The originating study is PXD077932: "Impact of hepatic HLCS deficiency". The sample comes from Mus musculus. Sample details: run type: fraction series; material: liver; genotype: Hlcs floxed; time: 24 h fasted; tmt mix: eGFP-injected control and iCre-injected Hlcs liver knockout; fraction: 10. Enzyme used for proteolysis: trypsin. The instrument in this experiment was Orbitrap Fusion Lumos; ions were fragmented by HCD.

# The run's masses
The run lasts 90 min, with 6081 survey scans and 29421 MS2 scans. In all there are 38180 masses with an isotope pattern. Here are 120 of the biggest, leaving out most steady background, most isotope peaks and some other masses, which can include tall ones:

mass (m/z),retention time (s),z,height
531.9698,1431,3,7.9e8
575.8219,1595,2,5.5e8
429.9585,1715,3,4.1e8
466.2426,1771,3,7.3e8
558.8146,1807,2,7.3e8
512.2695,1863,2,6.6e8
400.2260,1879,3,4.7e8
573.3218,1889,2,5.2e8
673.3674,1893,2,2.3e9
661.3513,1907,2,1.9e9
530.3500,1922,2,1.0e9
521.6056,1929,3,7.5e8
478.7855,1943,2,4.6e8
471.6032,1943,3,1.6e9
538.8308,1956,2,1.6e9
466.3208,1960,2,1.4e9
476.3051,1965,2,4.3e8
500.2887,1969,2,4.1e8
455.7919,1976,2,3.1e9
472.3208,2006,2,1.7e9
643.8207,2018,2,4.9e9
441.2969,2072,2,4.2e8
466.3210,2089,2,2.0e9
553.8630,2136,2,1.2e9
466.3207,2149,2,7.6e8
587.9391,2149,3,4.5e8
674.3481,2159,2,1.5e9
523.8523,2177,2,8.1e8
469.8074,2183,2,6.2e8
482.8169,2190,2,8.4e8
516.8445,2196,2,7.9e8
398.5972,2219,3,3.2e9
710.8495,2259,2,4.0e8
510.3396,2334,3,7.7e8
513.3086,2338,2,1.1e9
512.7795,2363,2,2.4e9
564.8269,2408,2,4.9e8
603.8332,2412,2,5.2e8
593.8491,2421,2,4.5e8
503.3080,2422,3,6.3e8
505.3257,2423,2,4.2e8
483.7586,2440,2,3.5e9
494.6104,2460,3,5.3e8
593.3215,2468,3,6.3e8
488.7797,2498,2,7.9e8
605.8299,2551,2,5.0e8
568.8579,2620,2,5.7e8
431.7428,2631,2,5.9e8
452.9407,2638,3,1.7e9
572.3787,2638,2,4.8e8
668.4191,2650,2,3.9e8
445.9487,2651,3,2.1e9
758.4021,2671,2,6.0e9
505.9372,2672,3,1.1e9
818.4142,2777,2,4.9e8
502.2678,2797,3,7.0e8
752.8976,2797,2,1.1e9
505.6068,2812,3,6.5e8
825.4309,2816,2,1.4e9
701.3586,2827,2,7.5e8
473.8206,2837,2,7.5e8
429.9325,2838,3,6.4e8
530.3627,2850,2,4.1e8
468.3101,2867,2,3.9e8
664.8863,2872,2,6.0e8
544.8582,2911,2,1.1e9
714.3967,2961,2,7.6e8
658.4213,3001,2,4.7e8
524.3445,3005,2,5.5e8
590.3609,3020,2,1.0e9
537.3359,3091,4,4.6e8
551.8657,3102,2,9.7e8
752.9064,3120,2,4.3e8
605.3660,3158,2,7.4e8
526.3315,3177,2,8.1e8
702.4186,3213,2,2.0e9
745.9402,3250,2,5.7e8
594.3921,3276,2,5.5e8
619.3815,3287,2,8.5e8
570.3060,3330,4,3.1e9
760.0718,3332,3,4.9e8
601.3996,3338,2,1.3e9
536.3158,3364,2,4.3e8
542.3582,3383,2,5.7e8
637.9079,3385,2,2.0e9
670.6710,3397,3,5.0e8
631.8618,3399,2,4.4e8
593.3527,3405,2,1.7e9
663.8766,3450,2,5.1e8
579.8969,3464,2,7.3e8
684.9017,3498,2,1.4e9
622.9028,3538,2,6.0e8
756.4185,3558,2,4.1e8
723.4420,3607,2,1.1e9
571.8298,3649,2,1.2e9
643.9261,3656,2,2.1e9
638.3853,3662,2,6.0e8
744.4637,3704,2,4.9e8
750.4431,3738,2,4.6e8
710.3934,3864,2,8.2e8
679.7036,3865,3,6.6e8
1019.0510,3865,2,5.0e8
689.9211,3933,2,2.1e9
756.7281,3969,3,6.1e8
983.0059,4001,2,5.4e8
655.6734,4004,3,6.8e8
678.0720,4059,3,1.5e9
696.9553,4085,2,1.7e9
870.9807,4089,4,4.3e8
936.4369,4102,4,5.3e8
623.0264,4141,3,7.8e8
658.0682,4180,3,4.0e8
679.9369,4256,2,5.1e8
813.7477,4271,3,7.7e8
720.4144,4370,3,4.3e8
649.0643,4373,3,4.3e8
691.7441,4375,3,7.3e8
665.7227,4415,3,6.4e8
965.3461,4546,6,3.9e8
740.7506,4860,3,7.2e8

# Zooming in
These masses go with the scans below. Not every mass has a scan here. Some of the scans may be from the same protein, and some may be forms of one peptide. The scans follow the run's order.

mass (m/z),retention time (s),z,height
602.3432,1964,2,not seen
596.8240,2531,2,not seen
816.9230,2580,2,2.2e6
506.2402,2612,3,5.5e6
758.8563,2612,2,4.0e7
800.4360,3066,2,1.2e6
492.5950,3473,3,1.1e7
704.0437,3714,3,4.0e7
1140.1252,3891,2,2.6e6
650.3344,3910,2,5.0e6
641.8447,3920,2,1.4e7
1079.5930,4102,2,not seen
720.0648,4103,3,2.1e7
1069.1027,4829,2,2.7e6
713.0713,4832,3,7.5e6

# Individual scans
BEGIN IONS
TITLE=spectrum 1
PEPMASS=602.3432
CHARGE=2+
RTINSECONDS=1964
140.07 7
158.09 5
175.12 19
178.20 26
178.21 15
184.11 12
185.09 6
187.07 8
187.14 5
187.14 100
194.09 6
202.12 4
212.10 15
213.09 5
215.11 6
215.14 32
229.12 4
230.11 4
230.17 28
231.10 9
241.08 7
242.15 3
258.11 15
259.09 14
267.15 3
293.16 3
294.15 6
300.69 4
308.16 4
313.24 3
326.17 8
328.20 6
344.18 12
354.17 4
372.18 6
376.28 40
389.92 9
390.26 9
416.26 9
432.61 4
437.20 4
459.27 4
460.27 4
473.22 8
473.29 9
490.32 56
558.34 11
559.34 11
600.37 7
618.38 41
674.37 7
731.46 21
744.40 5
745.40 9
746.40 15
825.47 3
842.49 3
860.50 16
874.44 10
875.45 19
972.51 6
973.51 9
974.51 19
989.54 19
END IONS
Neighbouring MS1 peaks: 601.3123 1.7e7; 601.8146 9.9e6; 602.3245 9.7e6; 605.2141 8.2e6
Peptide matches:
* TIEELQNK(tmt), high, 99%
Source protein: Keratin, type I cytoskeletal 17 (KRT17, Q04695, Homo sapiens) (or a close relative), a common contaminant
Identified fragments: a2+ at 187.14, y2+ at 490.32, y3+ at 618.38, y1+ at 376.28, b2+ at 215.14, tag ion at 230.17, y4+ at 731.46, y6+ at 989.54, y5+ at 860.50, int EE at 259.09, b3+ at 344.18, int EE-CO at 231.10, y2-NH3+ at 473.29, b3-H2O+ at 326.17, b4+ at 473.22, y3-H2O+ at 600.37, int EE-H2O at 241.08, int IEE at 372.18, y6-NH3+ at 972.51, int IEE-H2O at 354.17, int LQ at 242.15, y5-H2O+ at 842.49

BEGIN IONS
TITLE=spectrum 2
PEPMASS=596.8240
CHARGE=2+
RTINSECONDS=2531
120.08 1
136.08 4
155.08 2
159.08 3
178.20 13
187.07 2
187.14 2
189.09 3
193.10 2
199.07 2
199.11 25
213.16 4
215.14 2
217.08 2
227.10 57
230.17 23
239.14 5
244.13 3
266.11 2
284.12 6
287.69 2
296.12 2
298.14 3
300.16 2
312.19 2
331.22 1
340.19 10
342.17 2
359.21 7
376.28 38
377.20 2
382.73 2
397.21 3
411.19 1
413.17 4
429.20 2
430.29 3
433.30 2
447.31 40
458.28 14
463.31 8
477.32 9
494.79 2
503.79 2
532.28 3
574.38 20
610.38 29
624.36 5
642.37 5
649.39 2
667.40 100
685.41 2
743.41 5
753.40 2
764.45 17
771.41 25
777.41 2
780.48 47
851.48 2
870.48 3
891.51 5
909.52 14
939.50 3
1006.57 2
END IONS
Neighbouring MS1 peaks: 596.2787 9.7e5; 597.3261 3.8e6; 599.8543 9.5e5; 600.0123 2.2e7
Peptide matches:
* DAPELGYAK(tmt), high, 99%
Source protein: Nuclear protein localization protein 4 homolog (Nploc4, P60670)
Identified fragments: y4+ at 667.40, int PE at 227.10, y5+ at 780.48, y2+ at 447.31, y1+ at 376.28, y3+ at 610.38, int PE-CO at 199.11, tag ion at 230.17, y6+ at 909.52, int PEL at 340.19, b3+ at 284.12, y6-H2O+ at 891.51, Y immonium at 136.08, b4+ at 413.17, a2+ at 159.08, int PELG at 397.21, y2-NH3+ at 430.29, int APE at 298.14, y7+ at 1006.57, y7++ at 503.79, b2+ at 187.07, int ELG at 300.16, b3-H2O+ at 266.11, y7-H2O++ at 494.79, y4-H2O+ at 649.39

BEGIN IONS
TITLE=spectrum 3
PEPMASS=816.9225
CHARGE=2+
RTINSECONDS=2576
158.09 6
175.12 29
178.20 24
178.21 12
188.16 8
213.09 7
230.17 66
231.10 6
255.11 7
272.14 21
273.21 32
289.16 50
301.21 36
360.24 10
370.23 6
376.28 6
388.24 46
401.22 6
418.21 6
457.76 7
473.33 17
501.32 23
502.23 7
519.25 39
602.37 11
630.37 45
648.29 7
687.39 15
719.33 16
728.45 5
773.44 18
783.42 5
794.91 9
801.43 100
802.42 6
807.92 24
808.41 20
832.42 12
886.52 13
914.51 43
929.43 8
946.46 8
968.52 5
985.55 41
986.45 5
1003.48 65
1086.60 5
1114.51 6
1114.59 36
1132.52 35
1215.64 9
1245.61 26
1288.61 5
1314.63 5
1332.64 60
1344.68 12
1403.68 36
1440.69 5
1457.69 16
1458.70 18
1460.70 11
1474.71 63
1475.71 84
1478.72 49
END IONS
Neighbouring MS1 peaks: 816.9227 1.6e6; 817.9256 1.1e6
Peptide matches:
* (tmt)-ASLEGNLAETENR, high, 99%
Source protein: Keratin, type I cytoskeletal 17 (KRT17, Q04695, Homo sapiens) (or a close relative), a common contaminant
Identified fragments: b6+ at 801.43, tag ion at 230.17, y9+ at 1003.48, y12+ at 1332.64, y2+ at 289.16, b2+ at 388.24, b4+ at 630.37, b7+ at 914.51, b8+ at 985.55, y4+ at 519.25, b9+ at 1114.59, b1+ at 301.21, y10+ at 1132.52, a1+ at 273.21, y1+ at 175.12, y11+ at 1245.61, prec-H2O++ at 807.92, b3+ at 501.32, y2-NH3+ at 272.14, prec-NH3++ at 808.41, a6+ at 773.44, a3+ at 473.33, y6+ at 719.33, b5+ at 687.39, a7+ at 886.52, y7+ at 832.42, b11+ at 1344.68, a4+ at 602.37, a2+ at 360.24, b10+ at 1215.64, y8+ at 946.46, y8-NH3+ at 929.43, y4-NH3+ at 502.23, y5+ at 648.29, int ET-H2O at 213.09, y3+ at 418.21, b2-H2O+ at 370.23, y10-H2O+ at 1114.51, int ET at 231.10, y1-NH3+ at 158.09, b8-NH3+ at 968.52, y9-NH3+ at 986.45, a9+ at 1086.60, b6-H2O+ at 783.42, y12-H2O+ at 1314.63

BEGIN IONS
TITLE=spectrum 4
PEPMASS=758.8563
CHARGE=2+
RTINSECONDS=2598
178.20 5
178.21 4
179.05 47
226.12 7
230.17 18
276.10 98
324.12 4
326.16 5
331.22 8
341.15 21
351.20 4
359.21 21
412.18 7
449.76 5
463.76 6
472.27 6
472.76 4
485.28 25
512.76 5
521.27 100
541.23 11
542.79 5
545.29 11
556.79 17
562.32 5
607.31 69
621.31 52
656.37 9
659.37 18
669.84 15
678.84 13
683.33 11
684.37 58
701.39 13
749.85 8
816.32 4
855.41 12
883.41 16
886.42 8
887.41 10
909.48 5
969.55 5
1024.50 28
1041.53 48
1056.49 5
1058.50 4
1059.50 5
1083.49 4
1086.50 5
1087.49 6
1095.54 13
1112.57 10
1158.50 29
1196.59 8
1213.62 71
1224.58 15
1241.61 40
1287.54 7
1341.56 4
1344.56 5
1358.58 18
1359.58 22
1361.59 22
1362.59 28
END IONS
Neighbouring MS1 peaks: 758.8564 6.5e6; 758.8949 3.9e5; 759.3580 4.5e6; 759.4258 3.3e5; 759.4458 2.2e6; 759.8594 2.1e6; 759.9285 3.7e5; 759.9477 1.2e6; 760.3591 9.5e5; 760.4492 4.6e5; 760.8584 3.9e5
Peptide matches:
* (tmt)-EWRPQDAEPC(cam), high, 99%
Source protein: Phosphoenolpyruvate carboxykinase, cytosolic [GTP] (Pck1, Q9Z2V4)
Identified fragments: b6++ at 521.27, y2+ at 276.10, a8+ at 1213.62, b3-NH3+ at 684.37, b8++ at 621.31, b6+ at 1041.53, y1+ at 179.05, b8+ at 1241.61, y9+ at 1158.50, b6-NH3+ at 1024.50, b1+ at 359.21, int PQD at 341.15, tag ion at 230.17, b7++ at 556.79, b9++ at 669.84, b8-NH3+ at 1224.58, b3+ at 701.39, b7-NH3+ at 1095.54, b2+ at 545.29, int PQDAE at 541.23, b7+ at 1112.57, prec-H2O++ at 749.85, a1+ at 331.22, int PQ at 226.12, int PQDA at 412.18, b5++ at 463.76, b5-NH3+ at 909.48, b6-NH3++ at 512.76, y7+ at 816.32

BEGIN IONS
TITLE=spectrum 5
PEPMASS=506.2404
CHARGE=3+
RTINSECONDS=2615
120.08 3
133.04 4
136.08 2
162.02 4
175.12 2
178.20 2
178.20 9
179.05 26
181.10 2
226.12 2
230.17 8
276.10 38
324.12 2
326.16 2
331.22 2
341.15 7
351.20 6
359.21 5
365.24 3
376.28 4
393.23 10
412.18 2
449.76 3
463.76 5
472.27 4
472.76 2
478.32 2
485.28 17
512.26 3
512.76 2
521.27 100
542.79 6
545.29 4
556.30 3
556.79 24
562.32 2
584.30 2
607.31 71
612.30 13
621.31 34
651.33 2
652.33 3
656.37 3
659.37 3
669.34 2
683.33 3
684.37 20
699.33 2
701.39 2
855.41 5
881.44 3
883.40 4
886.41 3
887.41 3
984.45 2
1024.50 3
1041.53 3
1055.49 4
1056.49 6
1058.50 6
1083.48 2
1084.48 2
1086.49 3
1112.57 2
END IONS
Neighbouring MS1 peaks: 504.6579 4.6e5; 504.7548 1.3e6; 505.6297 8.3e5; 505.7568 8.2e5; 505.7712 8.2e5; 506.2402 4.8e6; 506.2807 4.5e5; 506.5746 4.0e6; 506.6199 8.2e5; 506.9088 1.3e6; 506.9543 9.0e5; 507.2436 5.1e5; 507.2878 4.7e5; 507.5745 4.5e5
The same neutral mass as scan 4, in a different charge state and at about the same time. Shared peaks include that scan's b5++, b6+, b6++, b7+, b7++, b8++, y1+ and y2+.
Peptide matches:
* (tmt)-EWRPQDAEPC(cam), high, 99%
Source protein: Phosphoenolpyruvate carboxykinase, cytosolic [GTP] (Pck1, Q9Z2V4)
Identified fragments: b6++ at 521.27, y2+ at 276.10, b8++ at 621.31, y1+ at 179.05, b7++ at 556.79, b3-NH3+ at 684.37, b8-H2O++ at 612.30, tag ion at 230.17, int PQD at 341.15, b3++ at 351.20, b1+ at 359.21, b5++ at 463.76, b2+ at 545.29, C(cam) immonium at 133.04, b6+ at 1041.53, b6-H2O++ at 512.26, b6-NH3+ at 1024.50, int PQ at 226.12, int PQDA at 412.18, b6-NH3++ at 512.76, b3+ at 701.39, b7+ at 1112.57, a1+ at 331.22

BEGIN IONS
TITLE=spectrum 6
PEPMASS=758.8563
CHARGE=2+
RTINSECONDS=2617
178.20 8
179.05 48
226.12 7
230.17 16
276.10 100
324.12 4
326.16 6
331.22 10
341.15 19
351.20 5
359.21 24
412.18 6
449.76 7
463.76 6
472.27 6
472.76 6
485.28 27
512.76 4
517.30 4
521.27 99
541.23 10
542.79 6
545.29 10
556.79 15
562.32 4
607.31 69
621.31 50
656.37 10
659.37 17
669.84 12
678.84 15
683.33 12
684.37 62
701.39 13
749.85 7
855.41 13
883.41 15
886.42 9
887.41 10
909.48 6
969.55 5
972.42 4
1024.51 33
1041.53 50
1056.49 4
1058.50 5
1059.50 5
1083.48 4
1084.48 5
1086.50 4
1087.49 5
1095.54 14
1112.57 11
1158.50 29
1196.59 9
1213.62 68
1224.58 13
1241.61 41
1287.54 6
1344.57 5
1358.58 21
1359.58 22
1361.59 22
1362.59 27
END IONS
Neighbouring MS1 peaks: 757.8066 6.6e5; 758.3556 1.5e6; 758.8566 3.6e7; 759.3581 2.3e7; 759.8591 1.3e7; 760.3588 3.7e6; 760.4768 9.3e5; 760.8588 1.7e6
The same precursor as scan 4 and at about the same time. The peaks in common include that scan's b7+, b7++, b8+, b8++, b9++, y1+, y2+ and y9+.
Peptide matches:
* (tmt)-EWRPQDAEPC(cam), high, 99%
Source protein: Phosphoenolpyruvate carboxykinase, cytosolic [GTP] (Pck1, Q9Z2V4)
Identified fragments: y2+ at 276.10, b6++ at 521.27, a8+ at 1213.62, b3-NH3+ at 684.37, b8++ at 621.31, b6+ at 1041.53, y1+ at 179.05, b8+ at 1241.61, b6-NH3+ at 1024.51, y9+ at 1158.50, b1+ at 359.21, int PQD at 341.15, tag ion at 230.17, b7++ at 556.79, b7-NH3+ at 1095.54, b3+ at 701.39, b8-NH3+ at 1224.58, b9++ at 669.84, b7+ at 1112.57, int PQDAE at 541.23, b2+ at 545.29, a1+ at 331.22, int PQ at 226.12, prec-H2O++ at 749.85, int PQDA at 412.18, b5++ at 463.76, b5-NH3+ at 909.48, y8+ at 972.42, b6-NH3++ at 512.76, a2+ at 517.30

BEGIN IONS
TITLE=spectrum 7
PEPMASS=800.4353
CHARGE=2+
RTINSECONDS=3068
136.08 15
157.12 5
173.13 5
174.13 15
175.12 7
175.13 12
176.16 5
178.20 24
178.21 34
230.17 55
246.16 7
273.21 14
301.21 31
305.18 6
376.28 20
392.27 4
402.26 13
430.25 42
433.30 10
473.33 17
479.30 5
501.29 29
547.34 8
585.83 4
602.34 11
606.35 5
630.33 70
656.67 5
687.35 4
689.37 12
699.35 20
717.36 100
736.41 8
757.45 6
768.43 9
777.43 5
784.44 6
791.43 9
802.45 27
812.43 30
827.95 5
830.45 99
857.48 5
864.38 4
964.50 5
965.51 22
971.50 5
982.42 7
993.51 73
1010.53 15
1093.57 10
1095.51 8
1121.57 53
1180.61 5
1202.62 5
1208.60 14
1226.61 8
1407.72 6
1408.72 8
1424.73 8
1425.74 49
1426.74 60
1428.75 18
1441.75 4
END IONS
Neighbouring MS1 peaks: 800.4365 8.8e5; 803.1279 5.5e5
Peptide matches: unknown

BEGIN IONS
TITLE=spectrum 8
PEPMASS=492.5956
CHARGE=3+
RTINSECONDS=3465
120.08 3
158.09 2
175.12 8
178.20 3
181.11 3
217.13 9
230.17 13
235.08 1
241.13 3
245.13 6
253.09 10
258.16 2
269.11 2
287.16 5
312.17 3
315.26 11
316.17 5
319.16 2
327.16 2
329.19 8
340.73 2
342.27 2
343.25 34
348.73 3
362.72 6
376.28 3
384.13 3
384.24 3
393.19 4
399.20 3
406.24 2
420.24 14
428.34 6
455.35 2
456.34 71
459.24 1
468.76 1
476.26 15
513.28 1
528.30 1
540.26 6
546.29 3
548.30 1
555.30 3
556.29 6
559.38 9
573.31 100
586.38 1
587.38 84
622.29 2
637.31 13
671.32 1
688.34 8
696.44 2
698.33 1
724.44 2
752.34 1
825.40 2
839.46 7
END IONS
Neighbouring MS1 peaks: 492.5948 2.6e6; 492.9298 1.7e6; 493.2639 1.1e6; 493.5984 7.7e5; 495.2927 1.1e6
Peptide matches:
* (tmt)-IIMHDPFAM(ox)R, high, 99%
Source protein: Phosphoenolpyruvate carboxykinase, cytosolic [GTP] (Pck1, Q9Z2V4)
Identified fragments: y5-CH4SO+ at 573.31, b3+ at 587.38, b2+ at 456.34, b1+ at 343.25, y4-CH4SO+ at 476.26, b5++ at 420.24, tag ion at 230.17, y5+ at 637.31, a1+ at 315.26, int HD at 253.09, a3+ at 559.38, int PF-CO at 217.13, y1+ at 175.12, y3-CH4SO+ at 329.19, y6-CH4SO+ at 688.34, b5+ at 839.46, a2+ at 428.34, int PF at 245.13, y4+ at 540.26, b4++ at 362.72, int PFA at 316.17, y5-CH4SO++ at 287.16, y3+ at 393.19, F immonium at 120.08, int MHD at 384.13, a4+ at 696.44, y1-NH3+ at 158.09, y2-CH4SO+ at 258.16, b4+ at 724.44, y7-CH4SO+ at 825.40, y5++ at 319.16, int MH at 269.11, y6+ at 752.34, b6++ at 468.76

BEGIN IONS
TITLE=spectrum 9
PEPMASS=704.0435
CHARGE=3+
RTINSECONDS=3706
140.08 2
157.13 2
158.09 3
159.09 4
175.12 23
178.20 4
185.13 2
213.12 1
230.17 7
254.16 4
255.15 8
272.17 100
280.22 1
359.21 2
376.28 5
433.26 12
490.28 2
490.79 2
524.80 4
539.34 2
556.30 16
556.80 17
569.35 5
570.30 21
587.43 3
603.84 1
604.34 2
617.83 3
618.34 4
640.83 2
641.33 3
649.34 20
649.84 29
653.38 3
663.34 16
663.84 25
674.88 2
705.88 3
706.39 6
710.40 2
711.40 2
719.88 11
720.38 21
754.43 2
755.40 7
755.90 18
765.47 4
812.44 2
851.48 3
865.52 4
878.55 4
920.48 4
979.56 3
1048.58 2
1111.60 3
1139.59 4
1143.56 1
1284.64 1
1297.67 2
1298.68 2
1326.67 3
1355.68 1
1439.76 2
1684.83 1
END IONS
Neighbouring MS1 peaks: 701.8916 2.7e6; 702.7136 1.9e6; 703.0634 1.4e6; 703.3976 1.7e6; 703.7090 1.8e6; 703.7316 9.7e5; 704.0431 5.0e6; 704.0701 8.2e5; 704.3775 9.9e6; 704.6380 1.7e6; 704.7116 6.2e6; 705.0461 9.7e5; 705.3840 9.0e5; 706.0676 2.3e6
Peptide matches:
* (tmt)-K(tmt)YDNC(cam)WLALTDPR, high, 99%
Source protein: Phosphoenolpyruvate carboxykinase, cytosolic [GTP] (Pck1, Q9Z2V4)
Identified fragments: y2+ at 272.17, b6++ isotope at 663.84, y1+ at 175.12, b5++ at 570.30, b6++ at 663.34, b3++ at 433.26, b7++ at 719.88, y2-NH3+ at 255.15, b8++ at 755.40, tag ion at 230.17, W immonium at 159.09, b3+ at 865.52, b5+ at 1139.59, y2-H2O+ at 254.16, a5+ at 1111.60, b4+ at 979.56, b1+ at 587.43, y1-NH3+ at 158.09, b4++ isotope at 490.79, b4++ at 490.28, int LA at 185.13, int LA-CO at 157.13

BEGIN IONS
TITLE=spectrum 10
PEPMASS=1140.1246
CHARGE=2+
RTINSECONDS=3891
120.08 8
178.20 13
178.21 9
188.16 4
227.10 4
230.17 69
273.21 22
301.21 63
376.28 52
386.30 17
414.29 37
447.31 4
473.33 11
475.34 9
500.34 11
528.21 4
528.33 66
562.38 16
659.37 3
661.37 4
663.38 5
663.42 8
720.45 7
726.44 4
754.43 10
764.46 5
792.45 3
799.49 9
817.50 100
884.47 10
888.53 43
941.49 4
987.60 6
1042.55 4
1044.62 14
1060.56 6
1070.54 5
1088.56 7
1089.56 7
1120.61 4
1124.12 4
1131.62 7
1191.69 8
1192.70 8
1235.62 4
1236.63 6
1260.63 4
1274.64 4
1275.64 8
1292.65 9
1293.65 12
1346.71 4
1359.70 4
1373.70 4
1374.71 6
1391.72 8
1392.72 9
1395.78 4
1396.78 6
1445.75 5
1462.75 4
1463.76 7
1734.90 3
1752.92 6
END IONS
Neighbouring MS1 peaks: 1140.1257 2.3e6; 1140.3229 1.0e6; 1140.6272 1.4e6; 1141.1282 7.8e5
Peptide matches:
* (tmt)-AINP(ox)ENGFFGVAPGTSVK(tmt), low, 40%
Source protein: Phosphoenolpyruvate carboxykinase, cytosolic [GTP] (Pck1, Q9Z2V4), if the peptide is right
Identified fragments: y6+ at 817.50, tag ion at 230.17, b3+ at 528.33, b1+ at 301.21, y1+ at 376.28, y7+ at 888.53, b2+ at 414.29, a1+ at 273.21, a2+ at 386.30, y3+ at 562.38, y9+ at 1044.62, b10+ isotope at 1293.65, a3+ at 500.34, b6+ at 884.47, y2+ at 475.34, b11+ isotope at 1392.72, b10+ at 1292.65, y6-H2O+ at 799.49, y10+ isotope at 1192.70, y4+ at 663.42, F immonium at 120.08, y10+ at 1191.69, b11+ at 1391.72, b8+ isotope at 1089.56, b8+ at 1088.56, y5+ at 720.45, y8+ at 987.60, a8+ at 1060.56, b11-H2O+ isotope at 1374.71, y12+ isotope at 1396.78, b8-H2O+ at 1070.54, b10-H2O+ at 1274.64, b11-H2O+ at 1373.70, y12+ at 1395.78, b7+ at 941.49, b12+ at 1462.75, y11-NH3++ at 661.37, b9+ at 1235.62, y15-NH3+ at 1734.90

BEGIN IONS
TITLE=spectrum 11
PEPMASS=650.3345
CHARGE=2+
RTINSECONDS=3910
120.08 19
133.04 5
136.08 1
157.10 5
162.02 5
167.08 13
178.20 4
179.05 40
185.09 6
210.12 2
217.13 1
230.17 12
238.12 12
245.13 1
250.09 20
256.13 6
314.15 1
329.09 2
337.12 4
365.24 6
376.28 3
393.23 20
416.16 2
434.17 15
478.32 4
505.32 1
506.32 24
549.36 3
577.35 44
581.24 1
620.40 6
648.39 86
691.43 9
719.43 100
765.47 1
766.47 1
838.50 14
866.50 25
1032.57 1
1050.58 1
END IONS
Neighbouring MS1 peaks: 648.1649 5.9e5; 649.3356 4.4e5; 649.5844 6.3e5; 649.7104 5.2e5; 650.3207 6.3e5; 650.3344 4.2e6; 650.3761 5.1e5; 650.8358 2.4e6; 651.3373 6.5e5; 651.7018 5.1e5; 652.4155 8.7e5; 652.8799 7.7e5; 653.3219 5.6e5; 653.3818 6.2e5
Peptide matches:
* (tmt)-YLAAAFPSAC(cam), high, 99%
Source protein: Phosphoenolpyruvate carboxykinase, cytosolic [GTP] (Pck1, Q9Z2V4)
Identified fragments: b5+ at 719.43, b4+ at 648.39, b3+ at 577.35, y1+ at 179.05, b6+ at 866.50, b2+ at 506.32, y2+ at 250.09, b1+ at 393.23, F immonium at 120.08, y4+ at 434.17, a6+ at 838.50, int PS-H2O at 167.08, int PSA-H2O at 238.12, tag ion at 230.17, a5+ at 691.43, int PSA at 256.13, a1+ at 365.24, int PS at 185.09, a4+ at 620.40, C(cam) immonium at 133.04, int PS-CO at 157.10, y3+ at 337.12, a2+ at 478.32, a3+ at 549.36, y4-H2O+ at 416.16, b8+ at 1050.58, b8-H2O+ at 1032.57, int FP at 245.13, int FP-CO at 217.13, y5+ at 581.24, Y immonium at 136.08

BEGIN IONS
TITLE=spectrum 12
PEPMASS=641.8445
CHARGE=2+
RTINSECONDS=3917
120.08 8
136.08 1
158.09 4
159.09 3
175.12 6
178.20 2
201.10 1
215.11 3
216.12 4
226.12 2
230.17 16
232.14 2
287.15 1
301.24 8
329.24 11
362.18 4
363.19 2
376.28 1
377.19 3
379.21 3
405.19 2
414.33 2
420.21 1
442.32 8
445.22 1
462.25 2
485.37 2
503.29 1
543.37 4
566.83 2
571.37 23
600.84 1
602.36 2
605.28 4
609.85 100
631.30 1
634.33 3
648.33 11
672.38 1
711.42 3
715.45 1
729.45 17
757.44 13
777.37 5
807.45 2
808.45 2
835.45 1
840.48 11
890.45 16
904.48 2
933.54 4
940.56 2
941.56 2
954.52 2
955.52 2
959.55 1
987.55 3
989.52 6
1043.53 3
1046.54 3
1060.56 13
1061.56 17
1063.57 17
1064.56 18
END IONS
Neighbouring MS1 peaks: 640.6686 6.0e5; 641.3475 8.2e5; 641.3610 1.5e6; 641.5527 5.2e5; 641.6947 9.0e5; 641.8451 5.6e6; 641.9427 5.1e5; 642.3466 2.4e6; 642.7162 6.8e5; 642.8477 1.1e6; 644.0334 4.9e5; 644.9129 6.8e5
Peptide matches:
* (tmt)-VLEWM(ox)FGR, high, 99%
Source protein: Phosphoenolpyruvate carboxykinase, cytosolic [GTP] (Pck1, Q9Z2V4)
Identified fragments: prec-CH4SO++ at 609.85, b3+ at 571.37, a4+ at 729.45, y7-CH4SO+ at 890.45, tag ion at 230.17, b4+ at 757.44, b5-CH4SO+ at 840.48, b1+ at 329.24, y5-CH4SO+ at 648.33, b2+ at 442.32, a1+ at 301.24, F immonium at 120.08, y1+ at 175.12, y6-CH4SO+ at 777.37, a3+ at 543.37, y1-NH3+ at 158.09, y3-NH3+ at 362.18, W immonium at 159.09, y3+ at 379.21, y2-NH3+ at 215.11, b6-CH4SO+ at 987.55, y4-CH4SO+ at 462.25, b5+ at 904.48, y2+ at 232.14, a2+ at 414.33

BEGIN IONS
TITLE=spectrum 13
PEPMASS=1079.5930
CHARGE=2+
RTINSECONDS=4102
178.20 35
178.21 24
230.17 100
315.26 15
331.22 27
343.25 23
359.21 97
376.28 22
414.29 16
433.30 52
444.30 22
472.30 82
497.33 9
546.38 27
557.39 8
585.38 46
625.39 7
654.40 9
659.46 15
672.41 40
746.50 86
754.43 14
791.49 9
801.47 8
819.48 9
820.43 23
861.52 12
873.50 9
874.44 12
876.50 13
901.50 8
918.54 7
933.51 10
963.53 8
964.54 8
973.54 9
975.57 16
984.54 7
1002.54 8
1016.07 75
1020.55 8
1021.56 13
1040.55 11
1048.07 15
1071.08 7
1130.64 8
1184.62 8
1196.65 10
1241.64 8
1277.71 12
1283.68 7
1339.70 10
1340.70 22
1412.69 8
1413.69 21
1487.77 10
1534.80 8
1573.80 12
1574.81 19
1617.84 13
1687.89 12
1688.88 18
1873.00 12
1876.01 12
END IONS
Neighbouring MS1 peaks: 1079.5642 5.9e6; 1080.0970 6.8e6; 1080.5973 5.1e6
Peptide matches:
* (tmt)-EIISFGSGYGGN(deam)SLLGK(tmt), high, 99%
Source protein: Phosphoenolpyruvate carboxykinase, cytosolic [GTP] (Pck1, Q9Z2V4)
Identified fragments: tag ion at 230.17, b1+ at 359.21, y5+ at 746.50, b2+ at 472.30, y2+ at 433.30, b3+ at 585.38, b4+ at 672.41, y3+ at 546.38, a1+ at 331.22, a2+ at 444.30, y1+ at 376.28, y14+ isotope at 1574.81, y8+ at 975.57, y4+ at 659.46, b6+ at 876.50, y6+ at 861.52, y14+ at 1573.80, y12+ at 1339.70, a5+ at 791.49, b5+ at 819.48, b4-H2O+ at 654.40, b5-H2O+ at 801.47, b12+ at 1412.69, b7+ isotope at 964.54, b8+ at 1020.55, b8-H2O+ at 1002.54, b7+ at 963.53, a3+ at 557.39, y7+ at 918.54, prec-NH3++ at 1071.08

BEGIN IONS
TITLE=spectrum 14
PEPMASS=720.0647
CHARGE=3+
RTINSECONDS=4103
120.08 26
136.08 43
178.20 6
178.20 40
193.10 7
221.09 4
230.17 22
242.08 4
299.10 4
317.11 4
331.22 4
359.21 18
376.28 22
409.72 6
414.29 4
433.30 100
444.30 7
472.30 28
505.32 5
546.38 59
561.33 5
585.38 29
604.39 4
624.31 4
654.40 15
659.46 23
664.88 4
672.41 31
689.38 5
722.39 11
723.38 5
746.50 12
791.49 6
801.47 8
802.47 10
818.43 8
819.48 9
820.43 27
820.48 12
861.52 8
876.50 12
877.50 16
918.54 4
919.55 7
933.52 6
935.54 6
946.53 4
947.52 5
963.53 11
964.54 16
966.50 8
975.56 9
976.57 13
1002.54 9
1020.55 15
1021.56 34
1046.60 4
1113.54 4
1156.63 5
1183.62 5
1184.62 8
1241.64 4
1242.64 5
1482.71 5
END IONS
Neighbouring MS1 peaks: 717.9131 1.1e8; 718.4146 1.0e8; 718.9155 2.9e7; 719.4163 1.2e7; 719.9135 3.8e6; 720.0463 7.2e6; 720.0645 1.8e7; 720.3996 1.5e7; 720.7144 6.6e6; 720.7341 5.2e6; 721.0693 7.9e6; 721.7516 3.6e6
Same neutral mass as scan 13, at another charge and at about the same time. The peaks in common include that scan's y1+, y2+, y3+, y4+, y5+, y6+, y7+ and y8+.
Peptide matches:
* (tmt)-EIISFGSGYGGN(deam)SLLGK(tmt), high, 99%
Source protein: Phosphoenolpyruvate carboxykinase, cytosolic [GTP] (Pck1, Q9Z2V4)
Identified fragments: y2+ at 433.30, y3+ at 546.38, Y immonium at 136.08, b4+ at 672.41, b3+ at 585.38, b2+ at 472.30, F immonium at 120.08, y4+ at 659.46, tag ion at 230.17, y1+ at 376.28, b1+ at 359.21, b4-H2O+ at 654.40, b8+ at 1020.55, y5+ at 746.50, b6+ at 876.50, b7+ at 963.53, b8-H2O+ at 1002.54, y8+ at 975.56, b5+ at 819.48, b5-H2O+ at 801.47, y6+ at 861.52, a2+ at 444.30, int GY-CO at 193.10, a5+ at 791.49, a7+ at 935.54, b9+ at 1183.62, a1+ at 331.22, int GGN(deam)S at 317.11, int GY at 221.09, y7+ at 918.54

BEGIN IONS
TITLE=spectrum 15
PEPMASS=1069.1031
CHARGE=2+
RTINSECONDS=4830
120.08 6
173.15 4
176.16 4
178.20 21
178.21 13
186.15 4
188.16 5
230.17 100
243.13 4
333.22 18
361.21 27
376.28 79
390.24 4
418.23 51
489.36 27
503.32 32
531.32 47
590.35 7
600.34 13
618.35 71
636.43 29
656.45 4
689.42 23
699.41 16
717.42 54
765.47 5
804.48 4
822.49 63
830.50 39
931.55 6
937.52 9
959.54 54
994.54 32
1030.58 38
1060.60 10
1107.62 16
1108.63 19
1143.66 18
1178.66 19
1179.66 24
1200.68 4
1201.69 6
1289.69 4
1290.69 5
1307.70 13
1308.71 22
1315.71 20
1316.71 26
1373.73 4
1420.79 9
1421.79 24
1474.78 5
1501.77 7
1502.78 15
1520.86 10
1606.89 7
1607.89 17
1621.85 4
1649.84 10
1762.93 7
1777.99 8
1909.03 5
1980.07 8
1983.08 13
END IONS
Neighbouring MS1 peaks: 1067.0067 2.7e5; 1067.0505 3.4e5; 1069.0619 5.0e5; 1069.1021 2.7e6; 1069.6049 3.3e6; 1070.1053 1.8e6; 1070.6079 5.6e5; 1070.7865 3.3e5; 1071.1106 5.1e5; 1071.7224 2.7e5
Peptide matches:
* (tmt)-MGISVLEALGDGEFIK(tmt), high, 99%
Source protein: Phosphoenolpyruvate carboxykinase, cytosolic [GTP] (Pck1, Q9Z2V4)
Identified fragments: tag ion at 230.17, y1+ at 376.28, b4+ at 618.35, y5+ at 822.49, b7+ at 959.54, b5+ at 717.42, b2+ at 418.23, b3+ at 531.32, b6+ at 830.50, b8+ at 1030.58, a3+ at 503.32, y7+ at 994.54, y3+ at 636.43, y2+ at 489.36, b1+ at 361.21, b11+ isotope at 1316.71, y9+ isotope at 1179.66, a5+ at 689.42, b11+ at 1315.71, y9+ at 1178.66, y8+ isotope at 1108.63, a1+ at 333.22, b9+ at 1143.66, b5-H2O+ at 699.41, y8+ at 1107.62, y10+ at 1307.70, b4-H2O+ at 600.34, prec-NH3++ at 1060.60, y11+ at 1420.79, y6+ at 937.52, a4+ at 590.35, b13+ at 1501.77, y13+ at 1606.89, a7+ at 931.55, F immonium at 120.08, b10+ isotope at 1201.69, y10-H2O+ isotope at 1290.69, y4+ at 765.47, b10+ at 1200.68, a2+ at 390.24, y5-H2O+ at 804.48, int LE at 243.13, y10-H2O+ at 1289.69

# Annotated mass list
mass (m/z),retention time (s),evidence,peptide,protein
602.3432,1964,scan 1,TIEELQNK(tmt),"KRT17 of Homo sapiens (or a close relative), a contaminant"
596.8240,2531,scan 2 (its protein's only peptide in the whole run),DAPELGYAK(tmt),Nploc4 (rests on one peptide)
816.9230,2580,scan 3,(tmt)-ASLEGNLAETENR,"KRT17 of Homo sapiens (or a close relative), a contaminant"
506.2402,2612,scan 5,(tmt)-EWRPQDAEPC(cam),Pck1
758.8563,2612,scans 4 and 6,(tmt)-EWRPQDAEPC(cam),Pck1
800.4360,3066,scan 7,no label,-
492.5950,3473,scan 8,(tmt)-IIMHDPFAM(ox)R,Pck1
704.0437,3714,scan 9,(tmt)-K(tmt)YDNC(cam)WLALTDPR,Pck1
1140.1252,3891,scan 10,(tmt)-AINP(ox)ENGFFGVAPGTSVK(tmt) (only a guess),"Pck1, if the peptide is right"
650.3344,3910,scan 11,(tmt)-YLAAAFPSAC(cam),Pck1
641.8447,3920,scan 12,(tmt)-VLEWM(ox)FGR,Pck1
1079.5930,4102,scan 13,(tmt)-EIISFGSGYGGN(deam)SLLGK(tmt),Pck1
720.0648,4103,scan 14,(tmt)-EIISFGSGYGGN(deam)SLLGK(tmt),Pck1
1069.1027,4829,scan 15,(tmt)-MGISVLEALGDGEFIK(tmt),Pck1
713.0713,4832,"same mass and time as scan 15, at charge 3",(tmt)-MGISVLEALGDGEFIK(tmt),Pck1

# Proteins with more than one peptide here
- Scans 1 and 3: 2 peptides of Keratin, type I cytoskeletal 17 (KRT17, Q04695, Homo sapiens), a common contaminant. These scans cover residues 137-144 and 322-334 of its 432 residues.
- Scans 4, 5, 6, 8, 9, 11, 12, 13, 14 and 15: 7 peptides of Phosphoenolpyruvate carboxykinase, cytosolic [GTP] (Pck1, Q9Z2V4). These scans cover residues 71-83, 176-191, 227-243, 279-288, 390-399, 474-483 and 536-543 of its 622 residues. Scan 10 may belong here too.